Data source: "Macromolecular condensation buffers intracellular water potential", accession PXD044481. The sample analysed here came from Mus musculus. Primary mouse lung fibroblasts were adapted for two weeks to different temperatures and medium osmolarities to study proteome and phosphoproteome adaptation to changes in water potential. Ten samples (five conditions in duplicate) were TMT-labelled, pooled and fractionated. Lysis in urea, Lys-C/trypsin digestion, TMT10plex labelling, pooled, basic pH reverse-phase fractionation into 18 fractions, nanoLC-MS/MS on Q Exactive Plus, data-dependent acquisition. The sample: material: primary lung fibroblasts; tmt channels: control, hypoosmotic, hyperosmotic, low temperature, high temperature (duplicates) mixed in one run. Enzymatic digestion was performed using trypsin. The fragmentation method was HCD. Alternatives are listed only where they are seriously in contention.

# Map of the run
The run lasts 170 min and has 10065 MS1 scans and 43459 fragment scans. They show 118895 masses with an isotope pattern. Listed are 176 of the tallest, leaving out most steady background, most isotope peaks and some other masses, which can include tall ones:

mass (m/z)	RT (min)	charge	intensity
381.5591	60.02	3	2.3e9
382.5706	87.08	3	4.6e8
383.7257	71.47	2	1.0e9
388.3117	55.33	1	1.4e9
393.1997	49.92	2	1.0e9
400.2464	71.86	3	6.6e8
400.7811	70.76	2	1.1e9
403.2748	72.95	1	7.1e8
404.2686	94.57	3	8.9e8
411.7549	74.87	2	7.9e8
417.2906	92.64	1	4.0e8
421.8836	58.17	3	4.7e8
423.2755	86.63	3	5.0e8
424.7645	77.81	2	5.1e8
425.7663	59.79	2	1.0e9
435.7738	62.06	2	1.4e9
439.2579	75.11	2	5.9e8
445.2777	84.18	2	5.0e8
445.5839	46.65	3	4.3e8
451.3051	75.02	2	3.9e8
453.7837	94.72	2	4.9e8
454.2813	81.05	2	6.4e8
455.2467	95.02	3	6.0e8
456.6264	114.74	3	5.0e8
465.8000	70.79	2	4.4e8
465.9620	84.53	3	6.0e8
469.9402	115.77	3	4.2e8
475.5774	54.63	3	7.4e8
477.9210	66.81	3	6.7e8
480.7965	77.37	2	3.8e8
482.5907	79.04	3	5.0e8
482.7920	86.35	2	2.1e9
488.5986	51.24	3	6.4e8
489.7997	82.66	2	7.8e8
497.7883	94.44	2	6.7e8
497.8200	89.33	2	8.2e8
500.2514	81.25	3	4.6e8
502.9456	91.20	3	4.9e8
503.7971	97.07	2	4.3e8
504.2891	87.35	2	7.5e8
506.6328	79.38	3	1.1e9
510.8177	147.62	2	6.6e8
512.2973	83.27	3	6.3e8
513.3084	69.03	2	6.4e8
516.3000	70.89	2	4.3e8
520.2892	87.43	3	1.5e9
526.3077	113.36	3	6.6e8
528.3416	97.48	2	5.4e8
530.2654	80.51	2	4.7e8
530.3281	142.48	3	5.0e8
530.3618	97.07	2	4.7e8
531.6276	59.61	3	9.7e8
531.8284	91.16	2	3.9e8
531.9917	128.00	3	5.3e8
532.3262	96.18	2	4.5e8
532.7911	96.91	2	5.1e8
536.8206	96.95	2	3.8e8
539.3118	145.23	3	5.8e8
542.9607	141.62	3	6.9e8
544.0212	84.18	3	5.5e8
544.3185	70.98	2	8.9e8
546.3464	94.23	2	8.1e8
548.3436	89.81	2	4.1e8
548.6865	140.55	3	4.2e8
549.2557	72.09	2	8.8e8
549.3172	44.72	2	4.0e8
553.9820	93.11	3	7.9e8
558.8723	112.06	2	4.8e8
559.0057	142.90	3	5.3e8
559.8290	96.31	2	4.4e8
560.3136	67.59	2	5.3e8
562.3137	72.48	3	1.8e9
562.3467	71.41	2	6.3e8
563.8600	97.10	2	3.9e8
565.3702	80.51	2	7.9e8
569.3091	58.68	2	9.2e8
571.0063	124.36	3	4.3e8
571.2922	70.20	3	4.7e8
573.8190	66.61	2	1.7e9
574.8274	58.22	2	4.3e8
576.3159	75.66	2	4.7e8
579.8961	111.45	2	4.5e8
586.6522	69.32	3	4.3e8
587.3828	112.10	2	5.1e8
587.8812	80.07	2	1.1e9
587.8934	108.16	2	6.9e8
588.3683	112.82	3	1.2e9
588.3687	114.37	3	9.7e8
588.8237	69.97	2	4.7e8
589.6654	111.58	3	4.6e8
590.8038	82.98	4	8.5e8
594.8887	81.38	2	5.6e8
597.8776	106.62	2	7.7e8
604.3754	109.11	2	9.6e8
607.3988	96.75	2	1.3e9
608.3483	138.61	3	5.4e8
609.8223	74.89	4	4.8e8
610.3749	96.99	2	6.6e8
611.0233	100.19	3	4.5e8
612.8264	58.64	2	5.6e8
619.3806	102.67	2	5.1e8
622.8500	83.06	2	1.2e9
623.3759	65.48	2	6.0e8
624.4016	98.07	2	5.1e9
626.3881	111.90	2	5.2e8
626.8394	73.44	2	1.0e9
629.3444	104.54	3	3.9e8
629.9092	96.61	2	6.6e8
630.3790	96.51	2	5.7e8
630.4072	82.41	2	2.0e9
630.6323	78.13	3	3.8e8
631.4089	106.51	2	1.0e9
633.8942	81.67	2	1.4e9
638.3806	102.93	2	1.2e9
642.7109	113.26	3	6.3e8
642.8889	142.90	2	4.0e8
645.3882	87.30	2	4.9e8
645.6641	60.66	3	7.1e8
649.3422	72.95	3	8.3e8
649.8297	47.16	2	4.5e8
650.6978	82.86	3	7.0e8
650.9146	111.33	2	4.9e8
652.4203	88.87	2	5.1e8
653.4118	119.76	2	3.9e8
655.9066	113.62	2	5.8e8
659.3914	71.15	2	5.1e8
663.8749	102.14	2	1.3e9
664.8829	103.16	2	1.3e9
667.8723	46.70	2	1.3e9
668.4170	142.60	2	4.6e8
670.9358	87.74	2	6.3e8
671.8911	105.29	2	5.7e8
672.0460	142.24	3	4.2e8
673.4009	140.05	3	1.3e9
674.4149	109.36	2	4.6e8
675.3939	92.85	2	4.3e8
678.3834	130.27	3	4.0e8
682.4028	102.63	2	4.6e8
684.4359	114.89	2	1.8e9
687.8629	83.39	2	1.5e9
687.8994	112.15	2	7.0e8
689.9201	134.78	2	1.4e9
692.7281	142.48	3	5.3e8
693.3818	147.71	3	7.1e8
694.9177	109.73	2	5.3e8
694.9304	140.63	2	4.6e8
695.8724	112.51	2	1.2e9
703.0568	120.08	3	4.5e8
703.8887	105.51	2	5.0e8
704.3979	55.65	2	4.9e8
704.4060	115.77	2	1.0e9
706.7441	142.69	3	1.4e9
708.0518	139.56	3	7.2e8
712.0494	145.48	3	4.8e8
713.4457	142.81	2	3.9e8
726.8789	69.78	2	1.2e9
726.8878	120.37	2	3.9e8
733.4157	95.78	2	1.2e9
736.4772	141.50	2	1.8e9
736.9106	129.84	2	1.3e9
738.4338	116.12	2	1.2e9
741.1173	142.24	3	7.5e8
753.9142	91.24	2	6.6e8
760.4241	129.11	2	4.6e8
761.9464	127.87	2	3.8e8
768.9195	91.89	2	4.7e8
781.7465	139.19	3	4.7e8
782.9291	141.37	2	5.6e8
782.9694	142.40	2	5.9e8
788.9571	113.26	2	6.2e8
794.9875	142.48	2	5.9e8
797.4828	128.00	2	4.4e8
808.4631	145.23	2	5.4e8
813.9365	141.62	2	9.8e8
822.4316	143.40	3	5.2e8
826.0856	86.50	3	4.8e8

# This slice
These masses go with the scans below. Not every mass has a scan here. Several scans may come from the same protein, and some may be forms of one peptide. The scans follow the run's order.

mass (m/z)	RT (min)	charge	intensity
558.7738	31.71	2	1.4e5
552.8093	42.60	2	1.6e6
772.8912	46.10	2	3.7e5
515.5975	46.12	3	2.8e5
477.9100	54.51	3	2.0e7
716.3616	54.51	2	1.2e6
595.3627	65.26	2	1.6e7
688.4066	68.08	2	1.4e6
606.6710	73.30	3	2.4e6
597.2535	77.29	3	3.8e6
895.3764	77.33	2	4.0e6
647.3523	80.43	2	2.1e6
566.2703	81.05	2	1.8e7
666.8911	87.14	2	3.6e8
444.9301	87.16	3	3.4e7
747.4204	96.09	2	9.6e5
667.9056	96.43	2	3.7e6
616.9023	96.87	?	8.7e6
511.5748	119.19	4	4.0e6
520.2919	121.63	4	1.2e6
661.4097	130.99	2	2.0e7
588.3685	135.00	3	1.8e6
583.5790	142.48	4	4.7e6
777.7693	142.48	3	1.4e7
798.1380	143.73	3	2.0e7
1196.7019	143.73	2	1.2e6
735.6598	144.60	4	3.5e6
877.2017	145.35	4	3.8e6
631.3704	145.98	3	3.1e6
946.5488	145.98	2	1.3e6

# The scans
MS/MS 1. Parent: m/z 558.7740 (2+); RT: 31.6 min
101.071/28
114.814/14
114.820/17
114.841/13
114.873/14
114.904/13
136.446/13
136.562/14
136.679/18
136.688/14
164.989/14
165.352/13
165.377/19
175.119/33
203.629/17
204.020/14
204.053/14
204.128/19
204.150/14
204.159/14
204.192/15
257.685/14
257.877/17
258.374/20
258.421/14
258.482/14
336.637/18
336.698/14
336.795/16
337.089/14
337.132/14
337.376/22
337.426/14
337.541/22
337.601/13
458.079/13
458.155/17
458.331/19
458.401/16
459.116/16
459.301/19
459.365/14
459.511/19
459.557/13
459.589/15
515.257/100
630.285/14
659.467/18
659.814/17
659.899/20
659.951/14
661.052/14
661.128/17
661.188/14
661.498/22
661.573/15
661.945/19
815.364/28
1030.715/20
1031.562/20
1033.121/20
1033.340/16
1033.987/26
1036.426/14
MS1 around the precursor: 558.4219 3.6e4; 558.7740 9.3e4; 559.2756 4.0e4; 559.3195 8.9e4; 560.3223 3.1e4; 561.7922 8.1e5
Peak annotations: no assignments
First choice: unknown

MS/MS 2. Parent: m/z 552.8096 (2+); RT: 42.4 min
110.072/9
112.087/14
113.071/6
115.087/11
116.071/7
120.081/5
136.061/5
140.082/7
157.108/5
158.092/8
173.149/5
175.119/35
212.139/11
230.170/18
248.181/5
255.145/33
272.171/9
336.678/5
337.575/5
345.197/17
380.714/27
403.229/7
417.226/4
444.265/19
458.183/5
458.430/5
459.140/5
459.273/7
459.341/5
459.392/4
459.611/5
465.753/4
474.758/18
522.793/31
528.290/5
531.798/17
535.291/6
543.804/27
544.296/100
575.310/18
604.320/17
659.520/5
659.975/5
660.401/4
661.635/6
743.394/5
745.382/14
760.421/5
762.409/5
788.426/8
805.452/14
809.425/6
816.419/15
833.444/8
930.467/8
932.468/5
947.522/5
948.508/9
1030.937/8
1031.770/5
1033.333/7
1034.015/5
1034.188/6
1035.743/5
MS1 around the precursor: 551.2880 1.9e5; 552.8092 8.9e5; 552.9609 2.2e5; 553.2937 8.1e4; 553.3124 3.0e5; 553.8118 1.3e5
Peak annotations: y_1 +R 175.12; y_2 +P 272.17; y_6 604.32; y_7 +R 760.42; y_7²⁺ 380.71; b_1 +(+229.16)-D 345.20; b_5 762.41; b_6 +A 833.44; b_6²⁺ 417.23; b_7²⁺ +P 465.75; y_1-H2O 157.11; y_1-NH3 158.09; y_2-NH3 255.15; y_7-NH3 743.39; b_5-NH3 745.38; b_6-NH3 816.42; a_6 805.45; precursor-H2O²⁺ 543.80; precursor-NH3²⁺ 544.30; imm. R-NH3 112.09; imm. F 120.08; intact tag 230.17
First choice: (+229.16)-DRGFGAPR
Reliability: fairly high
Source protein: Probable ATP-dependent RNA helicase DDX5 (Ddx5, Q61656)

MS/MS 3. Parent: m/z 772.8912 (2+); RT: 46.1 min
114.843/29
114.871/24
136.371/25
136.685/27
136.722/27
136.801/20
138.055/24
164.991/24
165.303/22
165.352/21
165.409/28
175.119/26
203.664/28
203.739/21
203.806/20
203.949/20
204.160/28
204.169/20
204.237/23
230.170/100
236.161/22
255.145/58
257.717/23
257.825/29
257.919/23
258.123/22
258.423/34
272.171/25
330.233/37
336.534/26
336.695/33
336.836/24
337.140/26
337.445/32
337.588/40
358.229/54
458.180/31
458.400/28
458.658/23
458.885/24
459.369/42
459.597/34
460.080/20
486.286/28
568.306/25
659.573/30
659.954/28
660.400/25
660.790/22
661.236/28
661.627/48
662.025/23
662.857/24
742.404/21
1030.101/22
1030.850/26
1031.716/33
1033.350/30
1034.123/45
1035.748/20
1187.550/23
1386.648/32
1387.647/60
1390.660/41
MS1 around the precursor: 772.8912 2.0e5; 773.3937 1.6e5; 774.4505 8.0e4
Peak annotations: y_1 +R 175.12; y_2 +P 272.17; y_11 1187.55; b_1 +(+229.16)-Q 358.23; b_2 +Q 486.29; b_4 +QQ 742.40; y_2-NH3 255.15; a_1 330.23; intact tag 230.17
First choice: (+229.16)-QQQQSGGWGSPR
Reliability: fairly high
Source protein: Leucine-rich repeat and calponin homology domain-containing protein 4 (Lrch4, Q921G6)

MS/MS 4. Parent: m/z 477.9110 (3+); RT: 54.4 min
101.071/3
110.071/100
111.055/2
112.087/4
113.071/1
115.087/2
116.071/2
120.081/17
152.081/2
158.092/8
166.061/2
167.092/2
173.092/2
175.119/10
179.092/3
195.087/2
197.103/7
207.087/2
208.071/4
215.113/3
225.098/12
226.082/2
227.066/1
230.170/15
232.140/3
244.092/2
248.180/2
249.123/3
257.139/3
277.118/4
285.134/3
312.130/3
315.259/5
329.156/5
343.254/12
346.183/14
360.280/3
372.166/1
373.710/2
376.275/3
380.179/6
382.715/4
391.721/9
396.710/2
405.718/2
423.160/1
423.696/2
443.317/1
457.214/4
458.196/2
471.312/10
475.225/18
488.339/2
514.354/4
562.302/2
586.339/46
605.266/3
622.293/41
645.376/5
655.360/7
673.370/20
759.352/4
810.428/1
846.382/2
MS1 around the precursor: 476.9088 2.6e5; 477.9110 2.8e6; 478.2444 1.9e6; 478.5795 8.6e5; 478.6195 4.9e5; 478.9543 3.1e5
Peak annotations: y_1 +R 175.12; y_2 +G 232.14; y_3 +N 346.18; y_4 +E 475.23; y_5 +F 622.29; y_6 +H 759.35; y_6²⁺ 380.18; y_7 +S 846.38; y_7²⁺ 423.70; b_1 +(+229.16)-L 343.25; b_2 +Q 471.31; b_3 +D 586.34; b_4 +S 673.37; b_5 +H 810.43; b_5²⁺ 405.72; y_1-NH3 158.09; y_2-NH3 215.11; y_3-NH3 329.16; y_4-H2O 457.21; y_4-NH3 458.20; y_5-NH3 605.27; b_4-H2O 655.36; b_5-H2O²⁺ 396.71; a_1 315.26; a_2 443.32; a_4 645.38; internal SH-CO 197.10; internal SH-H2O 207.09; internal SH 225.10; internal QD 244.09; internal FE-CO 249.12; internal HF-CO 257.14; internal FE 277.12; internal HF 285.13; internal SHF 372.17; imm. Q 101.07; imm. H 110.07; imm. R-NH3 112.09; imm. F 120.08; intact tag 230.17
First choice: (+229.16)-LQDSHFENGR
Reliability: high
Source protein: Semaphorin-3A (Sema3a, O08665)

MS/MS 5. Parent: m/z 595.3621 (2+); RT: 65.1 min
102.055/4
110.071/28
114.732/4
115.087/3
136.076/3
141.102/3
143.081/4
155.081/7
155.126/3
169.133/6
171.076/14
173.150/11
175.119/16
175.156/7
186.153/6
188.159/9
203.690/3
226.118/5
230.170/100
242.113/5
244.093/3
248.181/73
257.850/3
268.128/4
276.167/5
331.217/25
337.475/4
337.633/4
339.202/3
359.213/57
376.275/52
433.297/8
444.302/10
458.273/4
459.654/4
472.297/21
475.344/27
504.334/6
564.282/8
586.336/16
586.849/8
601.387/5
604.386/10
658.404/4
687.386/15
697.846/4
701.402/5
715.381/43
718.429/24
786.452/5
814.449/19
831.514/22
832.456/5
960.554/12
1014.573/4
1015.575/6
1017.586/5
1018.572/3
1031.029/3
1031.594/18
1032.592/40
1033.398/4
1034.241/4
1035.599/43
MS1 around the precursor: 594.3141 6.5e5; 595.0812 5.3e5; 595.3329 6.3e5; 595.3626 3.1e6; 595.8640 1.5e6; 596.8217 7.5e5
Peak annotations: no assignments
First choice: no confident match

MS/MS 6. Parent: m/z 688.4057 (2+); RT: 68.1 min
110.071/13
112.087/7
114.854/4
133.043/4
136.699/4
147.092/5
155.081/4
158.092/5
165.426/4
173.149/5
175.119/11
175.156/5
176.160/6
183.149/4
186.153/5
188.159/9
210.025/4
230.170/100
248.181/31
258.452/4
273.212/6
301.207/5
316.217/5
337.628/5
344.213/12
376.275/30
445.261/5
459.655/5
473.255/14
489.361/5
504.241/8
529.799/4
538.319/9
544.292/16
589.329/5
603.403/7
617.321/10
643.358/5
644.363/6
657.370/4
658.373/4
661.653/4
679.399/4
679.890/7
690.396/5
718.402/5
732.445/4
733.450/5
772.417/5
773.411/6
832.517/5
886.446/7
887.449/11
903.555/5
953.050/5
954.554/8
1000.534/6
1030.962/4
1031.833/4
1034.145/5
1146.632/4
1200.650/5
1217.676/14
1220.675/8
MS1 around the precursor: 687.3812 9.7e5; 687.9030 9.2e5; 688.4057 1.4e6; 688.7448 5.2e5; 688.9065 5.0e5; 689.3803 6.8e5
Peak annotations: y_1 +K(+229.16) 376.28; y_2 +I 489.36; y_3 +N 603.40; y_5 +TQ 832.52; y_6 +A 903.56; b_1 +(+229.16)-N 344.21; b_2 +E 473.26; b_3 +A 544.29; b_5 +TQ 773.41; b_6 +N 887.45; b_7 +I 1000.53; a_1 316.22; a_2 445.26; precursor-H2O²⁺ 679.40; precursor-NH3²⁺ 679.89; intact tag 230.17
First choice: (+229.16)-NEATQNIK(+229.16)
Reliability: low
Other possibilities: (+229.16)-NEAVENIK(+229.16) at M+1 - very low
Source protein: Protein TOPAZ1 (Topaz1, E5FYH1), if the peptide is right

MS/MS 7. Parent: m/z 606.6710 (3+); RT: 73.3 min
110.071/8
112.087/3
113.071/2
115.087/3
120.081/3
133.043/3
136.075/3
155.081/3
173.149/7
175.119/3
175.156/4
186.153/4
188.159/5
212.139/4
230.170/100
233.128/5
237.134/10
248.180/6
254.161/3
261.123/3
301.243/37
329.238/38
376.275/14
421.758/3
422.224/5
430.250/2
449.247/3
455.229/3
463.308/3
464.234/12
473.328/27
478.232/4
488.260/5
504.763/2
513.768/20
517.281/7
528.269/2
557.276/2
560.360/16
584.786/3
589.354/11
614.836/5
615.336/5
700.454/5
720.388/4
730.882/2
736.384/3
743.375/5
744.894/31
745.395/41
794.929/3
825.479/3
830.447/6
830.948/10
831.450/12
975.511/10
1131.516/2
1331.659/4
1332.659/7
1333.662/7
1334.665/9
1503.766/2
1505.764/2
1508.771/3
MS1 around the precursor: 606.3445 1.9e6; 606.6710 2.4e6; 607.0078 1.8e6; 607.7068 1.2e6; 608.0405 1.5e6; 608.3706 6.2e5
Peak annotations: y_1 +K(+229.16) 376.28; y_2 +S 463.31; y_3 +P 560.36; y_4 +C(+57.02) 720.39; y_7 +PGT 975.51; y_7²⁺ 488.26; y_9²⁺ +PR 614.84; y_11²⁺ +PY 744.89; b_1 +(+229.16)-V 329.24; b_3 +PY 589.35; b_5²⁺ +PR 421.76; y_11-NH3²⁺ 736.38; b_5-NH3 825.48; a_1 301.24; imm. R-NH3 112.09; imm. C(cam) 133.04; imm. Y 136.08; intact tag 230.17; y_9²⁺ iso1 615.34; y_11²⁺ iso1 745.40
First choice: (+229.16)-VPYPRPGTC(+57.02)PSK(+229.16) at M+1
Reliability: fairly high
Source protein: Semaphorin-3A (Sema3a, O08665)

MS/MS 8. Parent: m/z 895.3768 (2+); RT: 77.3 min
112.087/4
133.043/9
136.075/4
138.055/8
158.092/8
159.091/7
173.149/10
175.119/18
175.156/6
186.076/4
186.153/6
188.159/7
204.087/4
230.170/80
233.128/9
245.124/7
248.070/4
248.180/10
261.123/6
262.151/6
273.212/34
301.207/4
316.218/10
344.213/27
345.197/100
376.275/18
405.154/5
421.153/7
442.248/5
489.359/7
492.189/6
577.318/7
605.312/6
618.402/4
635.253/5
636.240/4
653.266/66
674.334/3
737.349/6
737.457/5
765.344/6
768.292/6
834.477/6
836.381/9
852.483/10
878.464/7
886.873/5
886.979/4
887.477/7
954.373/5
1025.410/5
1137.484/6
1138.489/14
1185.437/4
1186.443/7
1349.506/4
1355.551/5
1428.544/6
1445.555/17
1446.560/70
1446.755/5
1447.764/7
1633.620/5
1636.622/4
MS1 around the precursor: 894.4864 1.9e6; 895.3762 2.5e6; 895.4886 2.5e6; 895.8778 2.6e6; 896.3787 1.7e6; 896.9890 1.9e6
Peak annotations: y_1 +R 175.12; y_2 +S 262.15; y_6 653.27; y_7 +D 768.29; y_8 +W 954.37; y_9 +A 1025.41; y_10 +C(+57.02) 1185.44; y_12 +PY 1445.56; b_1 +(+229.16)-D 345.20; b_2 +P 442.25; b_3 +Y 605.31; b_4 +C(+57.02) 765.34; b_5 +A 836.38; b_7 +WD 1137.48; y_1-NH3 158.09; y_2-NH3 245.12; y_3-NH3 405.15; y_4-NH3 492.19; y_6-H2O 635.25; y_6-NH3 636.24; a_3 577.32; a_4 737.35; internal PY-CO 233.13; internal SC(+57.02) 248.07; internal PY 261.12; internal PYC(+57.02) 421.15; imm. R-NH3 112.09; imm. C(cam) 133.04; imm. Y 136.08; imm. W 159.09; intact tag 230.17
First choice: (+229.16)-DPYC(+57.02)AWDGSSC(+57.02)SR
Reliability: high
Source protein: Semaphorin-3A (Sema3a, O08665)

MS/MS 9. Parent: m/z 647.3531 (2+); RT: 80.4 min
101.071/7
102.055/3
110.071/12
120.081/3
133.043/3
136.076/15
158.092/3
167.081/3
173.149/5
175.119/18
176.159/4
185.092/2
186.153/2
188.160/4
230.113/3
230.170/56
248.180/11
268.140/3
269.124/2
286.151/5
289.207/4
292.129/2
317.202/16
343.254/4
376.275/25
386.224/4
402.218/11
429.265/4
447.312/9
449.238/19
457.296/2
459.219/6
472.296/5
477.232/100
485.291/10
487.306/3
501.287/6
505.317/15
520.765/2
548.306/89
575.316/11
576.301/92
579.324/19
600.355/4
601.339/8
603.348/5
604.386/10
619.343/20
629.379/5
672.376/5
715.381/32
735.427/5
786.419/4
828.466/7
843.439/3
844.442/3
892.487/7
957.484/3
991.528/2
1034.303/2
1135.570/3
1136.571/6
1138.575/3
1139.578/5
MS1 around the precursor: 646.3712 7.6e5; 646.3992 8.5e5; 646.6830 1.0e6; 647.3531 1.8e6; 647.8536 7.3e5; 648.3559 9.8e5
Peak annotations: y_1 +R 175.12; y_4 +IYQ 579.32; y_7 +VVD 892.49; b_2 +(+229.16)-GD 402.22; b_3 +V 501.29; b_4 +V 600.36; b_5 +D 715.38; b_6 +I 828.47; b_7 +Y 991.53; y_1-NH3 158.09; y_2-NH3 286.15; imm. Q 101.07; imm. Y 136.08; intact tag 230.17
First choice: (+229.16)-GDVVDIYQR
Reliability: high
Source protein: Alpha-1,3-mannosyl-glycoprotein 4-beta-N-acetylglucosaminyltransferase B (Mgat4b, Q812F8)

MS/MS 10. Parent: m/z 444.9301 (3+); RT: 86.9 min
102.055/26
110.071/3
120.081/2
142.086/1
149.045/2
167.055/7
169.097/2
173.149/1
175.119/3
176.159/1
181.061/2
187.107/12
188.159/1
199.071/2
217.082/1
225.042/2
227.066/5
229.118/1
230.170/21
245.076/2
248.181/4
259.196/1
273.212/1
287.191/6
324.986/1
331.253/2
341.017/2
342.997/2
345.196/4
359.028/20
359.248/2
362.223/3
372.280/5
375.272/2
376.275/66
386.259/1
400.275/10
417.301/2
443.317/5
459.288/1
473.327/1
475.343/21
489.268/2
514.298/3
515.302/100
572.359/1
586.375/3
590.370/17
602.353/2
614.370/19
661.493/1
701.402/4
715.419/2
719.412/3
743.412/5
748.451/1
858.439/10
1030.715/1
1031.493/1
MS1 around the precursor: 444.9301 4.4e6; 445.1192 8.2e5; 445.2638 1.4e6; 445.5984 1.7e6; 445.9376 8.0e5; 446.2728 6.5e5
Peak annotations: y_1 +K(+229.16) 376.28; y_2 +V 475.34; y_3 +D 590.37; y_4 +E 719.41; b_1 +(+229.16)-G 287.19; b_2 +L 400.28; b_3 +D 515.30; b_4 +V 614.37; b_5 +E 743.41; b_6 +D 858.44; y_1-NH3 359.25; y_3-H2O 572.36; y_4-H2O 701.40; a_1 259.20; a_2 372.28; a_4 586.38; a_5 715.42; internal ED-CO 217.08; internal ED-H2O 227.07; internal LD 229.12; internal ED 245.08; imm. E 102.06; intact tag 230.17
First choice: (+229.16)-GLDVEDVK(+229.16)
Reliability: high
Source protein: Probable ATP-dependent RNA helicase DDX5 (Ddx5, Q61656) (or a close relative)

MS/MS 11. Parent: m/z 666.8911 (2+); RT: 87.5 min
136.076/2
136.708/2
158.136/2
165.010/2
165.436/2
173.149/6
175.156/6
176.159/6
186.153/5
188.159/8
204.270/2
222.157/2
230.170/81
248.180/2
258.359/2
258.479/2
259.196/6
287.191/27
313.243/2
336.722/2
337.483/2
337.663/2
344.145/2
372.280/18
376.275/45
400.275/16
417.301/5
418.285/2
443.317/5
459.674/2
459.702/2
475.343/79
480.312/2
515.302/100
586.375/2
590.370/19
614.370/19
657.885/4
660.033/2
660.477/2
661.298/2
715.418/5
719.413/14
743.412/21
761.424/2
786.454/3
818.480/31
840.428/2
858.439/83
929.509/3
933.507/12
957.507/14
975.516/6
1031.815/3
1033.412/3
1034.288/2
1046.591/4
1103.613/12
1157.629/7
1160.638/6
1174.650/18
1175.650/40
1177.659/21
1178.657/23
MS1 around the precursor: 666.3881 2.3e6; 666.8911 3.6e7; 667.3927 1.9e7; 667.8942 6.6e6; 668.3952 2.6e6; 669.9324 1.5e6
The same neutral mass as scan 10, in a different charge state. Shared peaks include scan 10's b_3, b_4, b_5, b_6, y_1, y_2, y_3 and y_4.
Peak annotations: y_1 +K(+229.16) 376.28; y_2 +V 475.34; y_3 +D 590.37; y_4 +E 719.41; y_5 +V 818.48; y_6 +D 933.51; y_7 +L 1046.59; b_1 +(+229.16)-G 287.19; b_2 +L 400.28; b_3 +D 515.30; b_4 +V 614.37; b_5 +E 743.41; b_6 +D 858.44; b_7 +V 957.51; b_6-H2O 840.43; a_1 259.20; a_2 372.28; a_4 586.38; a_5 715.42; a_7 929.51; precursor-H2O²⁺ 657.89; internal DVE 344.15; intact tag 230.17
First choice: (+229.16)-GLDVEDVK(+229.16)
Reliability: high
Source protein: Probable ATP-dependent RNA helicase DDX5 (Ddx5, Q61656) (or a close relative)

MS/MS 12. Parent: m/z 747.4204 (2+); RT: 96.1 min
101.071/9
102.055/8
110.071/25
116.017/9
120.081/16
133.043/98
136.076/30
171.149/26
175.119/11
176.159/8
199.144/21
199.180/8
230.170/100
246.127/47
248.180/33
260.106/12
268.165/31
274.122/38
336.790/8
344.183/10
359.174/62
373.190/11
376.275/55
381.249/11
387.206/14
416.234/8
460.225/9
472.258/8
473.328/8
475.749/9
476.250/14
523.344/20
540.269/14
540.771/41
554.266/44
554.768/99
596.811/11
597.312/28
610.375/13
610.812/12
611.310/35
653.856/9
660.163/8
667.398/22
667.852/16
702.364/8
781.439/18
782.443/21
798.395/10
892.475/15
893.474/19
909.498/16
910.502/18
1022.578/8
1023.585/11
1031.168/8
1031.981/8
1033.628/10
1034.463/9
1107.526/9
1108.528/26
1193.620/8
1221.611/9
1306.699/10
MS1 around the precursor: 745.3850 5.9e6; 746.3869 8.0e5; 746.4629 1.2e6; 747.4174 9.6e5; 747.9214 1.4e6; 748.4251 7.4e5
Peak annotations: y_1 +K(+229.16) 376.28; y_2 +F 523.34; y_3 +S 610.38; y_4 +G 667.40; y_5 +N 781.44; y_6 +Q 909.50; y_7 +I 1022.58; b_2 +VV 199.14; b_3 +C(+57.02) 359.17; b_4 +L 472.26; y_6-NH3 892.48; a_2 171.15; internal VC(+57.02)L 373.19; internal C(+57.02)LI 387.21; imm. Q 101.07; imm. F 120.08; imm. C(cam) 133.04; intact tag 230.17; y_6 iso1 910.50
First choice: VVC(+57.02)LIQNGSFK(+229.16)
Reliability: high
Source protein: Signal recognition particle subunit SRP72 (Srp72, F8VQC1)

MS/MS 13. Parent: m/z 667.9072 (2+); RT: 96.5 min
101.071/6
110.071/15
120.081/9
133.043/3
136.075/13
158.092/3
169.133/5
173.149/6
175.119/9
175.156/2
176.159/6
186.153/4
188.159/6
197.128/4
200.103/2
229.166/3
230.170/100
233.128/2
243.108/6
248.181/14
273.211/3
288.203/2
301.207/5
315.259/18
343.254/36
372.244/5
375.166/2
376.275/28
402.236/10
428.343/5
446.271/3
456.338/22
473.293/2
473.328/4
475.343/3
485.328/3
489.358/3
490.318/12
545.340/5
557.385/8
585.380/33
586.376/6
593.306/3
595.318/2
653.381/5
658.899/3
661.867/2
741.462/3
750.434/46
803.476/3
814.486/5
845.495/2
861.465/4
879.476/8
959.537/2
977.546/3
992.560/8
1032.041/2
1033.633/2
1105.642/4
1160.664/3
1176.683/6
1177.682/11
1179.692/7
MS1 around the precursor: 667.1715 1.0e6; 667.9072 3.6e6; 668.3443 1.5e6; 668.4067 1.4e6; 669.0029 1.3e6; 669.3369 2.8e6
Peak annotations: y_1 +K(+229.16) 376.28; y_2 +N 490.32; y_4 +LM(+15.99) 750.43; y_5 +E 879.48; y_6 +L 992.56; b_1 +(+229.16)-L 343.25; b_2 +L 456.34; b_3 +E 585.38; b_5 +LM(+15.99) 845.50; b_6 +N 959.54; y_2-NH3 473.29; y_5-H2O 861.47; a_1 315.26; a_2 428.34; a_3 557.39; precursor-H2O²⁺ 658.90; internal LM(+15.99)N 375.17; intact tag 230.17
First choice: (+229.16)-LLELM(+15.99)NK(+229.16)
Reliability: fairly high
Source protein: Dual specificity tyrosine-phosphorylation-regulated kinase 1A (Dyrk1a, Q61214)

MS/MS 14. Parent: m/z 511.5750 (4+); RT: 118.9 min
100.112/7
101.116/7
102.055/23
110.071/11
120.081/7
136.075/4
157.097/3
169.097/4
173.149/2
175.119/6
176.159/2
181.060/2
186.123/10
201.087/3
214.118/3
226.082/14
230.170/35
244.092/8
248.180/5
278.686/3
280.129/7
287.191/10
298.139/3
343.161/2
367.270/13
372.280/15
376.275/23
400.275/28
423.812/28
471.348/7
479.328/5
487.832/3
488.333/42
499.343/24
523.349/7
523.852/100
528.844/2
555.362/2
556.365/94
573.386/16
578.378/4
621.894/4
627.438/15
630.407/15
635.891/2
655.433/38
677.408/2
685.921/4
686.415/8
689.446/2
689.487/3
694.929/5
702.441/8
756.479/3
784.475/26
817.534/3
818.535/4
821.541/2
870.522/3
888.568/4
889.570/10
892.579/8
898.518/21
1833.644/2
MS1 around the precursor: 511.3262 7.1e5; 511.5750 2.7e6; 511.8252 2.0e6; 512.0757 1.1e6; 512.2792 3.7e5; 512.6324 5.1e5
Peak annotations: y_1 +K(+229.16) 376.28; y_2²⁺ +K(+229.16) 367.27; y_3²⁺ +L 423.81; y_4²⁺ +E 488.33; y_5²⁺ +A 523.85; y_6²⁺ +V 573.39; y_7²⁺ +N 630.41; y_8²⁺ +E 694.93; b_1 +(+229.16)-G 287.19; b_2 +I 400.28; b_3 +V 499.34; b_4 +G 556.37; b_5 +V 655.43; b_6 +E 784.48; b_7 +N 898.52; y_4-H2O²⁺ 479.33; y_7-NH3²⁺ 621.89; y_8-H2O²⁺ 685.92; y_8-NH3²⁺ 686.42; a_2 372.28; a_3 471.35; a_5 627.44; a_6 756.48; a_7 870.52; internal VG 157.10; internal NV-CO 186.12; internal AE 201.09; internal NV 214.12; internal EN-H2O 226.08; internal EN 244.09; internal VEN 343.16; imm. E 102.06; intact tag 230.17
First choice: (+229.16)-GIVGVENVAELK(+229.16)K(+229.16)
Reliability: high
Source protein: Glycogen phosphorylase, liver form (Pygl, Q9ET01)

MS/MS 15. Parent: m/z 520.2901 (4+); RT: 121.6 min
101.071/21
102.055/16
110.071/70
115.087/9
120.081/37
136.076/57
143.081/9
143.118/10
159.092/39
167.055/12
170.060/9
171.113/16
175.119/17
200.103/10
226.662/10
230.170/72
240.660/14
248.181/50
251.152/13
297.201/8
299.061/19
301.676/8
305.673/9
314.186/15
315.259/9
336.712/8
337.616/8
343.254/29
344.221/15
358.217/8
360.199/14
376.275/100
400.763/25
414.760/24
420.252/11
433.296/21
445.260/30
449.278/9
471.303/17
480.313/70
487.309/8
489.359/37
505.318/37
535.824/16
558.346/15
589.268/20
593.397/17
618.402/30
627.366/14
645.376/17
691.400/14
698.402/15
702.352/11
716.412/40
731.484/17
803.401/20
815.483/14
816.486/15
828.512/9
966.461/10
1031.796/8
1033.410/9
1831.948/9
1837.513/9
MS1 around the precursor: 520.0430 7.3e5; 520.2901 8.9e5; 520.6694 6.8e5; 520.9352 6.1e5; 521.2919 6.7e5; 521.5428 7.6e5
Peak annotations: y_1 +K(+229.16) 376.28; y_2 +E 505.32; y_3 +W 691.40; b_2 +(+229.16)-TN 445.26; b_3 +L 558.35; b_4 +S 645.38; b_5 +A 716.41; b_6 +V 815.48; y_2-H2O 487.31; b_4-H2O 627.37; b_5-H2O 698.40; imm. Q 101.07; imm. E 102.06; imm. W 159.09; intact tag 230.17; b_6 iso1 816.49
First choice: (+229.16)-TNLSAVVAAQSN(+0.98)WEK(+229.16) at M+1
Reliability: low
Other possibilities: (+229.16)-TNLSAVVAAQ(+0.98)SNWEK(+229.16) at M+1 - very low; (+229.16)-TNLSAVVAAQSNWEK(+229.16) at M+2 - very low
Source protein: Signal recognition particle subunit SRP72 (Srp72, F8VQC1)

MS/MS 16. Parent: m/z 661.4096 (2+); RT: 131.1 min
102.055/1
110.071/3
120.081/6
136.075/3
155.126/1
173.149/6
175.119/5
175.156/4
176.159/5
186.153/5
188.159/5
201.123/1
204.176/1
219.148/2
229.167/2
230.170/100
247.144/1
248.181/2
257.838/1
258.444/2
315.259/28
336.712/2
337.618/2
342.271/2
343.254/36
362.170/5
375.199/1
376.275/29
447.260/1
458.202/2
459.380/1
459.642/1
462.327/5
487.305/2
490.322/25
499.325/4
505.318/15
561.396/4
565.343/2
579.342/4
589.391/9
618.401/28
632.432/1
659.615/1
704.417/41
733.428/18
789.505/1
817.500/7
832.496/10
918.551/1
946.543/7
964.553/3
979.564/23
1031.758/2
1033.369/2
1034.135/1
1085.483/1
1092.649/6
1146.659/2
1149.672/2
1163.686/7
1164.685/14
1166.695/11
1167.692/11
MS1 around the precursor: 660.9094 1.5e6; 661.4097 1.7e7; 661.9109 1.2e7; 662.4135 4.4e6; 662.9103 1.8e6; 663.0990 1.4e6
Peak annotations: y_1 +K(+229.16) 376.28; y_2 +E 505.32; y_3 +I 618.40; y_4 +D 733.43; y_5 +V 832.50; y_6 +F 979.56; b_1 +(+229.16)-I 343.25; b_2 +F 490.32; b_3 +V 589.39; b_4 +D 704.42; b_5 +I 817.50; b_6 +E 946.54; y_2-H2O 487.31; a_1 315.26; a_2 462.33; a_3 561.40; a_5 789.51; a_6 918.55; internal FV-CO 219.15; internal FV 247.14; internal FVD 362.17; imm. E 102.06; imm. F 120.08; intact tag 230.17
First choice: (+229.16)-IFVDIEK(+229.16)
Reliability: high
Source protein: Glycogen phosphorylase, liver form (Pygl, Q9ET01)

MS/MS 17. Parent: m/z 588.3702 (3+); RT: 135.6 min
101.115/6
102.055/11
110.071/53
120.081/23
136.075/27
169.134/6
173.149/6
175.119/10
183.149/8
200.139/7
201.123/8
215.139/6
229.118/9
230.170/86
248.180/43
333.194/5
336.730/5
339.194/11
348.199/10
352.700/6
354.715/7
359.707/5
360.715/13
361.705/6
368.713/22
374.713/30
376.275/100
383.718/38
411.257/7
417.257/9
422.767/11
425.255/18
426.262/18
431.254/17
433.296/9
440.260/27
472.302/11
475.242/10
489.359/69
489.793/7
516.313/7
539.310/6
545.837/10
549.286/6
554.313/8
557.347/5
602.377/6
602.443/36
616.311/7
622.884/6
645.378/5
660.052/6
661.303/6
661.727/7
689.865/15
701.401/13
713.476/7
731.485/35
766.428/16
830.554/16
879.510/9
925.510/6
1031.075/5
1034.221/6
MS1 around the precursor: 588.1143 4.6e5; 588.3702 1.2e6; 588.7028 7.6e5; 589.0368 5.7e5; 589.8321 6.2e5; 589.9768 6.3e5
Peak annotations: no assignments
First choice: no confident match

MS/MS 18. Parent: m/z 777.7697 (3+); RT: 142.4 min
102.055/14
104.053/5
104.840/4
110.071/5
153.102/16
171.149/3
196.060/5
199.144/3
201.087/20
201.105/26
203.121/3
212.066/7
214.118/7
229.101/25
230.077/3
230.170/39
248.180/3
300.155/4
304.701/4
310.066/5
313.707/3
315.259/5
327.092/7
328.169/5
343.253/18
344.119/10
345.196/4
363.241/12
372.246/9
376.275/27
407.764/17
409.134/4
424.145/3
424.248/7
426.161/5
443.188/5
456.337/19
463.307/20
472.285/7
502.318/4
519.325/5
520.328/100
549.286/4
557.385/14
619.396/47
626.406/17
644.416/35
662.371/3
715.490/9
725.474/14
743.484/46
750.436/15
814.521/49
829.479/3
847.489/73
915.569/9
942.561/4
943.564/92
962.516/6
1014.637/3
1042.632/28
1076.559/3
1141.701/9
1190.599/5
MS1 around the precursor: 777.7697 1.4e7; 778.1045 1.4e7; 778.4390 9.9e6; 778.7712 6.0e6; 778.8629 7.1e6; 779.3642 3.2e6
Peak annotations: y_1 +K(+229.16) 376.28; y_2 +S 463.31; y_3 +G 520.33; y_4 +V 619.40; y_5 +M 750.44; y_6 +P 847.49; y_6²⁺ 424.25; y_7 +D 962.52; y_8 +N 1076.56; y_9 +N 1190.60; b_1 +(+229.16)-L 343.25; b_2 +I 456.34; b_3 +T 557.39; b_4 +S 644.42; b_5 +V 743.48; b_6 +A 814.52; b_7 +E 943.56; b_8 +V 1042.63; b_9 +V 1141.70; y_3-H2O 502.32; y_6-H2O 829.48; b_4-H2O 626.41; b_5-H2O 725.47; a_1 315.26; a_5 715.49; a_7 915.57; a_8 1014.64; internal VV-CO 171.15; internal VV 199.14; internal AE 201.09; internal PM-CO 201.11; internal VN 214.12; internal PM 229.10; internal ND 230.08; internal VAE 300.16; internal PMV 328.17; internal NND 344.12; internal VNND 443.19; imm. E 102.06; imm. M 104.05; intact tag 230.17
First choice: (+229.16)-LITSVAEVVNNDPMVGSK(+229.16)
Reliability: high
Source protein: Glycogen phosphorylase, liver form (Pygl, Q9ET01)

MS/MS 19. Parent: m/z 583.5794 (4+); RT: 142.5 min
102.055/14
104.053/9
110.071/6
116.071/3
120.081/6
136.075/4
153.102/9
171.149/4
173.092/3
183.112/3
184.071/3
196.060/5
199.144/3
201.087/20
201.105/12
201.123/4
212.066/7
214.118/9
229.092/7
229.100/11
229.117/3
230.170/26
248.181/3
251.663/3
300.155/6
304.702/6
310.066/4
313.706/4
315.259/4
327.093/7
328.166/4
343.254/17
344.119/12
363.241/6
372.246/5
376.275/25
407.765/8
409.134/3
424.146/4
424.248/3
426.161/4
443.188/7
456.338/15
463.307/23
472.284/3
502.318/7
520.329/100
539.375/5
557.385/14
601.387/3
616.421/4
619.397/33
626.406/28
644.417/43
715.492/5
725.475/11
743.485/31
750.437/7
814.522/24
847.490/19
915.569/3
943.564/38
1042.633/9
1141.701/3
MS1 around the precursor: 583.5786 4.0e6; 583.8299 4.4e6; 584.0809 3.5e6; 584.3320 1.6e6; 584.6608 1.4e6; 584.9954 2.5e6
The same neutral mass as scan 18, at another charge and at about the same time. Shared peaks include scan 18's b_9, y_1, y_2, y_3, y_4, y_5, y_6 and y_6²⁺.
Peak annotations: y_1 +K(+229.16) 376.28; y_2 +S 463.31; y_3 +G 520.33; y_4 +V 619.40; y_5 +M 750.44; y_6 +P 847.49; y_6²⁺ 424.25; b_1 +(+229.16)-L 343.25; b_2 +I 456.34; b_3 +T 557.39; b_4 +S 644.42; b_5 +V 743.49; b_6 +A 814.52; b_7 +E 943.56; b_8 +V 1042.63; b_9 +V 1141.70; y_3-H2O 502.32; y_3-H2O²⁺ 251.66; y_4-H2O 601.39; b_3-H2O 539.38; b_4-H2O 626.41; b_5-H2O 725.48; a_1 315.26; a_4 616.42; a_5 715.49; a_7 915.57; internal VV-CO 171.15; internal AE-CO 173.09; internal VV 199.14; internal AE 201.09; internal PM-CO 201.11; internal EV-CO 201.12; internal VN 214.12; internal NN 229.09; internal PM 229.10; internal EV 229.12; internal VAE 300.16; internal PMV 328.17; internal NND 344.12; internal VNND 443.19; imm. E 102.06; imm. M 104.05; intact tag 230.17
First choice: (+229.16)-LITSVAEVVNNDPMVGSK(+229.16)
Reliability: high
Source protein: Glycogen phosphorylase, liver form (Pygl, Q9ET01)

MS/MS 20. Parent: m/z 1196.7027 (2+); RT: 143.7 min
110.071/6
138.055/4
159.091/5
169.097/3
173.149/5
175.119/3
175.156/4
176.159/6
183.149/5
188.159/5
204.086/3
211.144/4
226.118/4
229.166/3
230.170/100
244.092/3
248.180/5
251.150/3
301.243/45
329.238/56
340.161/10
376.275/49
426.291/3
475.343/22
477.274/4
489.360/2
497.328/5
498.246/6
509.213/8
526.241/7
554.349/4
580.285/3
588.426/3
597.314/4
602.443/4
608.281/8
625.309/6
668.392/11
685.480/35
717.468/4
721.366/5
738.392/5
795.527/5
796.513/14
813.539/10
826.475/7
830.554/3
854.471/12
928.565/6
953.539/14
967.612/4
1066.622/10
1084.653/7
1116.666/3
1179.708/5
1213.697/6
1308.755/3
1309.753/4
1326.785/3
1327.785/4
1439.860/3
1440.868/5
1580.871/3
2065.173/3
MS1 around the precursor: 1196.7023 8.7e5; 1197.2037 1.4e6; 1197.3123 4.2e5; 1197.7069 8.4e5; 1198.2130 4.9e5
Peak annotations: y_1 +K(+229.16) 376.28; y_2 +V 475.34; y_3 +I 588.43; y_4 +P 685.48; y_5 +Q 813.54; y_6 +D 928.57; y_8 +GV 1084.65; y_9 +E 1213.70; y_10 +I 1326.79; y_11 +L 1439.86; b_1 +(+229.16)-V 329.24; b_2 +P 426.29; b_3 +A 497.33; b_4 +G 554.35; b_5 +N 668.39; b_6 +W 854.47; b_7 +V 953.54; b_8 +L 1066.62; b_9 +I 1179.71; b_10 +E 1308.76; y_5-NH3 796.51; y_10-NH3 1309.75; a_1 301.24; a_6 826.48; internal PA 169.10; internal PI-CO 183.15; internal PI 211.14; internal QP 226.12; internal DQ 244.09; internal PAGN 340.16; internal PAGNW 526.24; internal PAGNWV 625.31; imm. W 159.09; intact tag 230.17; y_10 iso1 1327.79; y_11 iso1 1440.87
First choice: (+229.16)-VPAGNWVLIEGVDQPIVK(+229.16)
Reliability: high
Source protein: 116 kDa U5 small nuclear ribonucleoprotein component (Eftud2, O08810)

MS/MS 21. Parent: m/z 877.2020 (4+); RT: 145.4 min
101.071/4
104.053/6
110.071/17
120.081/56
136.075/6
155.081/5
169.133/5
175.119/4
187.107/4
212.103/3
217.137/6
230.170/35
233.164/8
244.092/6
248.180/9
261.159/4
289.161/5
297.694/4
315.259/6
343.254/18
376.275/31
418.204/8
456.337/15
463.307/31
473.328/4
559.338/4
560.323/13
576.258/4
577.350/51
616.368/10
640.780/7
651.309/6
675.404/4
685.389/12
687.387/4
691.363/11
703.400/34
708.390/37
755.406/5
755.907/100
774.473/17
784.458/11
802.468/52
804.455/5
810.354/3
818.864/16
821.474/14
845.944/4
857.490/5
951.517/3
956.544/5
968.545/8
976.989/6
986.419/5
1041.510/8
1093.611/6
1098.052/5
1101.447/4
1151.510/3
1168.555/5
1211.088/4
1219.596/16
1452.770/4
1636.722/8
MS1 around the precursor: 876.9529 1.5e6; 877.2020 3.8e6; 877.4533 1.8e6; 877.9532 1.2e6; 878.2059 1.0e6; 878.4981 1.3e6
Peak annotations: y_1 +K(+229.16) 376.28; y_2 +S 463.31; y_3 +N 577.35; y_4 +M 708.39; y_5 +L 821.47; y_6 +F 968.55; b_1 +(+229.16)-L 343.25; b_2 +I 456.34; b_3 +C(+57.02) 616.37; b_4 +S 703.40; b_5 +V 802.47; b_7 +PG 956.54; b_12 1452.77; b_14²⁺ +TH 845.94; b_16²⁺ +FD 976.99; b_17²⁺ +E 1041.51; b_18²⁺ +L 1098.05; b_20²⁺ +QD 1219.60; y_3-H2O 559.34; y_3-NH3 560.32; y_4-NH3 691.36; y_6-NH3 951.52; b_4-H2O 685.39; b_5-H2O 784.46; b_20-NH3²⁺ 1211.09; a_1 315.26; a_4 675.40; a_5 774.47; internal PG 155.08; internal SV 187.11; internal PN 212.10; internal FL-CO 233.16; internal QD 244.09; internal FL 261.16; imm. Q 101.07; imm. M 104.05; imm. H 110.07; imm. F 120.08; intact tag 230.17
First choice: (+229.16)-LIC(+57.02)SVPGPNGIDTHFDELQDVFLMNSK(+229.16) at M+1
Reliability: high
Source protein: Semaphorin-3A (Sema3a, O08665)

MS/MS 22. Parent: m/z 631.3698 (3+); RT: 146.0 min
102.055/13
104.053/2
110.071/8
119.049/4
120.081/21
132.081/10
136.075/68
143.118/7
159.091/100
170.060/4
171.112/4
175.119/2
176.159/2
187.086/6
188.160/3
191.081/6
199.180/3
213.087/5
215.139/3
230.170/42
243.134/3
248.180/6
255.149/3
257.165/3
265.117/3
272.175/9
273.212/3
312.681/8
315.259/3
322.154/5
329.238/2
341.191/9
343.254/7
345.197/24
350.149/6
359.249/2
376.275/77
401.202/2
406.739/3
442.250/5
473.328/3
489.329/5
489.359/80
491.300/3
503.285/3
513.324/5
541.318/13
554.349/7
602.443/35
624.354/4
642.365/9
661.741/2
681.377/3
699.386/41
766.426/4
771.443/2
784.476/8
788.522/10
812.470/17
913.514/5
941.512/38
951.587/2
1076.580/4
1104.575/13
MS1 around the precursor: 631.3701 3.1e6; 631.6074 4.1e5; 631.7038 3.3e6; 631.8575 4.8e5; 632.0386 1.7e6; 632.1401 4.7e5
Peak annotations: y_1 +K(+229.16) 376.28; y_2 +I 489.36; y_3 +I 602.44; y_4 +W 788.52; y_5 +Y 951.59; b_1 +(+229.16)-D 345.20; b_2 +P 442.25; b_3 +V 541.32; b_4 +T 642.37; b_5 +G 699.39; b_6 +I 812.47; b_7 +E 941.51; b_8 +Y 1104.58; y_1-NH3 359.25; b_4-H2O 624.35; b_5-H2O 681.38; a_3 513.32; a_6 784.48; a_7 913.51; a_8 1076.58; internal GI-CO 143.12; internal GI 171.11; internal IE-CO 215.14; internal IE 243.13; internal YW-CO 322.15; internal YW 350.15; internal TGIE 401.20; imm. E 102.06; imm. Y 136.08; imm. W 159.09; intact tag 230.17
First choice: (+229.16)-DPVTGIEYWIIK(+229.16)
Reliability: high
Source protein: Dipeptidyl peptidase 1 (Ctsc, P97821)

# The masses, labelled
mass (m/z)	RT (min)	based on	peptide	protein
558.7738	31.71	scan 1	unlabelled	-
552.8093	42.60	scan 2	(+229.16)-DRGFGAPR	Ddx5
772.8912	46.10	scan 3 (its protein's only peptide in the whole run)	(+229.16)-QQQQSGGWGSPR	Lrch4 (rests on one peptide)
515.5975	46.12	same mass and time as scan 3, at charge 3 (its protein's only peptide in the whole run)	(+229.16)-QQQQSGGWGSPR	Lrch4 (rests on one peptide)
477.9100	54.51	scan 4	(+229.16)-LQDSHFENGR	Sema3a
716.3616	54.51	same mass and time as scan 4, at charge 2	(+229.16)-LQDSHFENGR	Sema3a
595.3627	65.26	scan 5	unlabelled	-
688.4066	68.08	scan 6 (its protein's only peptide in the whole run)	(+229.16)-NEATQNIK(+229.16) (uncertain)	Topaz1, if the peptide is right (rests on one peptide)
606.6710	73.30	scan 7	(+229.16)-VPYPRPGTC(+57.02)PSK(+229.16) at M+1	Sema3a
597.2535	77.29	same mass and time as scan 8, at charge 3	(+229.16)-DPYC(+57.02)AWDGSSC(+57.02)SR	Sema3a
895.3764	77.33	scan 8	(+229.16)-DPYC(+57.02)AWDGSSC(+57.02)SR	Sema3a
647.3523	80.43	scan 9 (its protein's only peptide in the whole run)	(+229.16)-GDVVDIYQR	Mgat4b (rests on one peptide)
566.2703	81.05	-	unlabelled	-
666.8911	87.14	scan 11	(+229.16)-GLDVEDVK(+229.16)	Ddx5 (or a close relative)
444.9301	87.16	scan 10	(+229.16)-GLDVEDVK(+229.16)	Ddx5 (or a close relative)
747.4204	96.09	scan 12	VVC(+57.02)LIQNGSFK(+229.16)	Srp72
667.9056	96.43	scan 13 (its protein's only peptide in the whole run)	(+229.16)-LLELM(+15.99)NK(+229.16)	Dyrk1a (rests on one peptide)
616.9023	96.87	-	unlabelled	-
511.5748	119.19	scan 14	(+229.16)-GIVGVENVAELK(+229.16)K(+229.16)	Pygl
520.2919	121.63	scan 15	(+229.16)-TNLSAVVAAQSN(+0.98)WEK(+229.16) at M+1 (uncertain)	Srp72
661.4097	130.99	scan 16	(+229.16)-IFVDIEK(+229.16)	Pygl
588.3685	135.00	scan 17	unlabelled	-
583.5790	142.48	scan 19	(+229.16)-LITSVAEVVNNDPMVGSK(+229.16)	Pygl
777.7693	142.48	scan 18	(+229.16)-LITSVAEVVNNDPMVGSK(+229.16)	Pygl
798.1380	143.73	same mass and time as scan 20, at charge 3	(+229.16)-VPAGNWVLIEGVDQPIVK(+229.16)	Eftud2
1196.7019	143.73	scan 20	(+229.16)-VPAGNWVLIEGVDQPIVK(+229.16)	Eftud2
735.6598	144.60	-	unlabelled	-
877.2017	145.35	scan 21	(+229.16)-LIC(+57.02)SVPGPNGIDTHFDELQDVFLMNSK(+229.16) at M+1	Sema3a
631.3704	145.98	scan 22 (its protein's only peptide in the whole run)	(+229.16)-DPVTGIEYWIIK(+229.16)	Ctsc (rests on one peptide)
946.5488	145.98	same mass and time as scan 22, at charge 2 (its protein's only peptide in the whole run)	(+229.16)-DPVTGIEYWIIK(+229.16)	Ctsc (rests on one peptide)

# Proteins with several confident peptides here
- Scans 2, 10 and 11: 2 peptides of Probable ATP-dependent RNA helicase DDX5 (Ddx5, Q61656). These scans cover residues 13-20 and 404-411 of its 614 residues. 1 of the peptides could also come from a close relative.
- Scans 4, 7, 8 and 21: 4 peptides of Semaphorin-3A (Sema3a, O08665). These scans cover residues 157-166, 291-317, 373-384 and 532-544 of its 772 residues.
- Scans 12 and 15: 2 peptides of Signal recognition particle subunit SRP72 (Srp72, F8VQC1). These scans cover residues 52-62 and 149-163 of its 671 residues.
- Scans 14, 16, 18 and 19: 3 peptides of Glycogen phosphorylase, liver form (Pygl, Q9ET01). These scans cover residues 18-30, 353-359 and 623-640 of its 850 residues.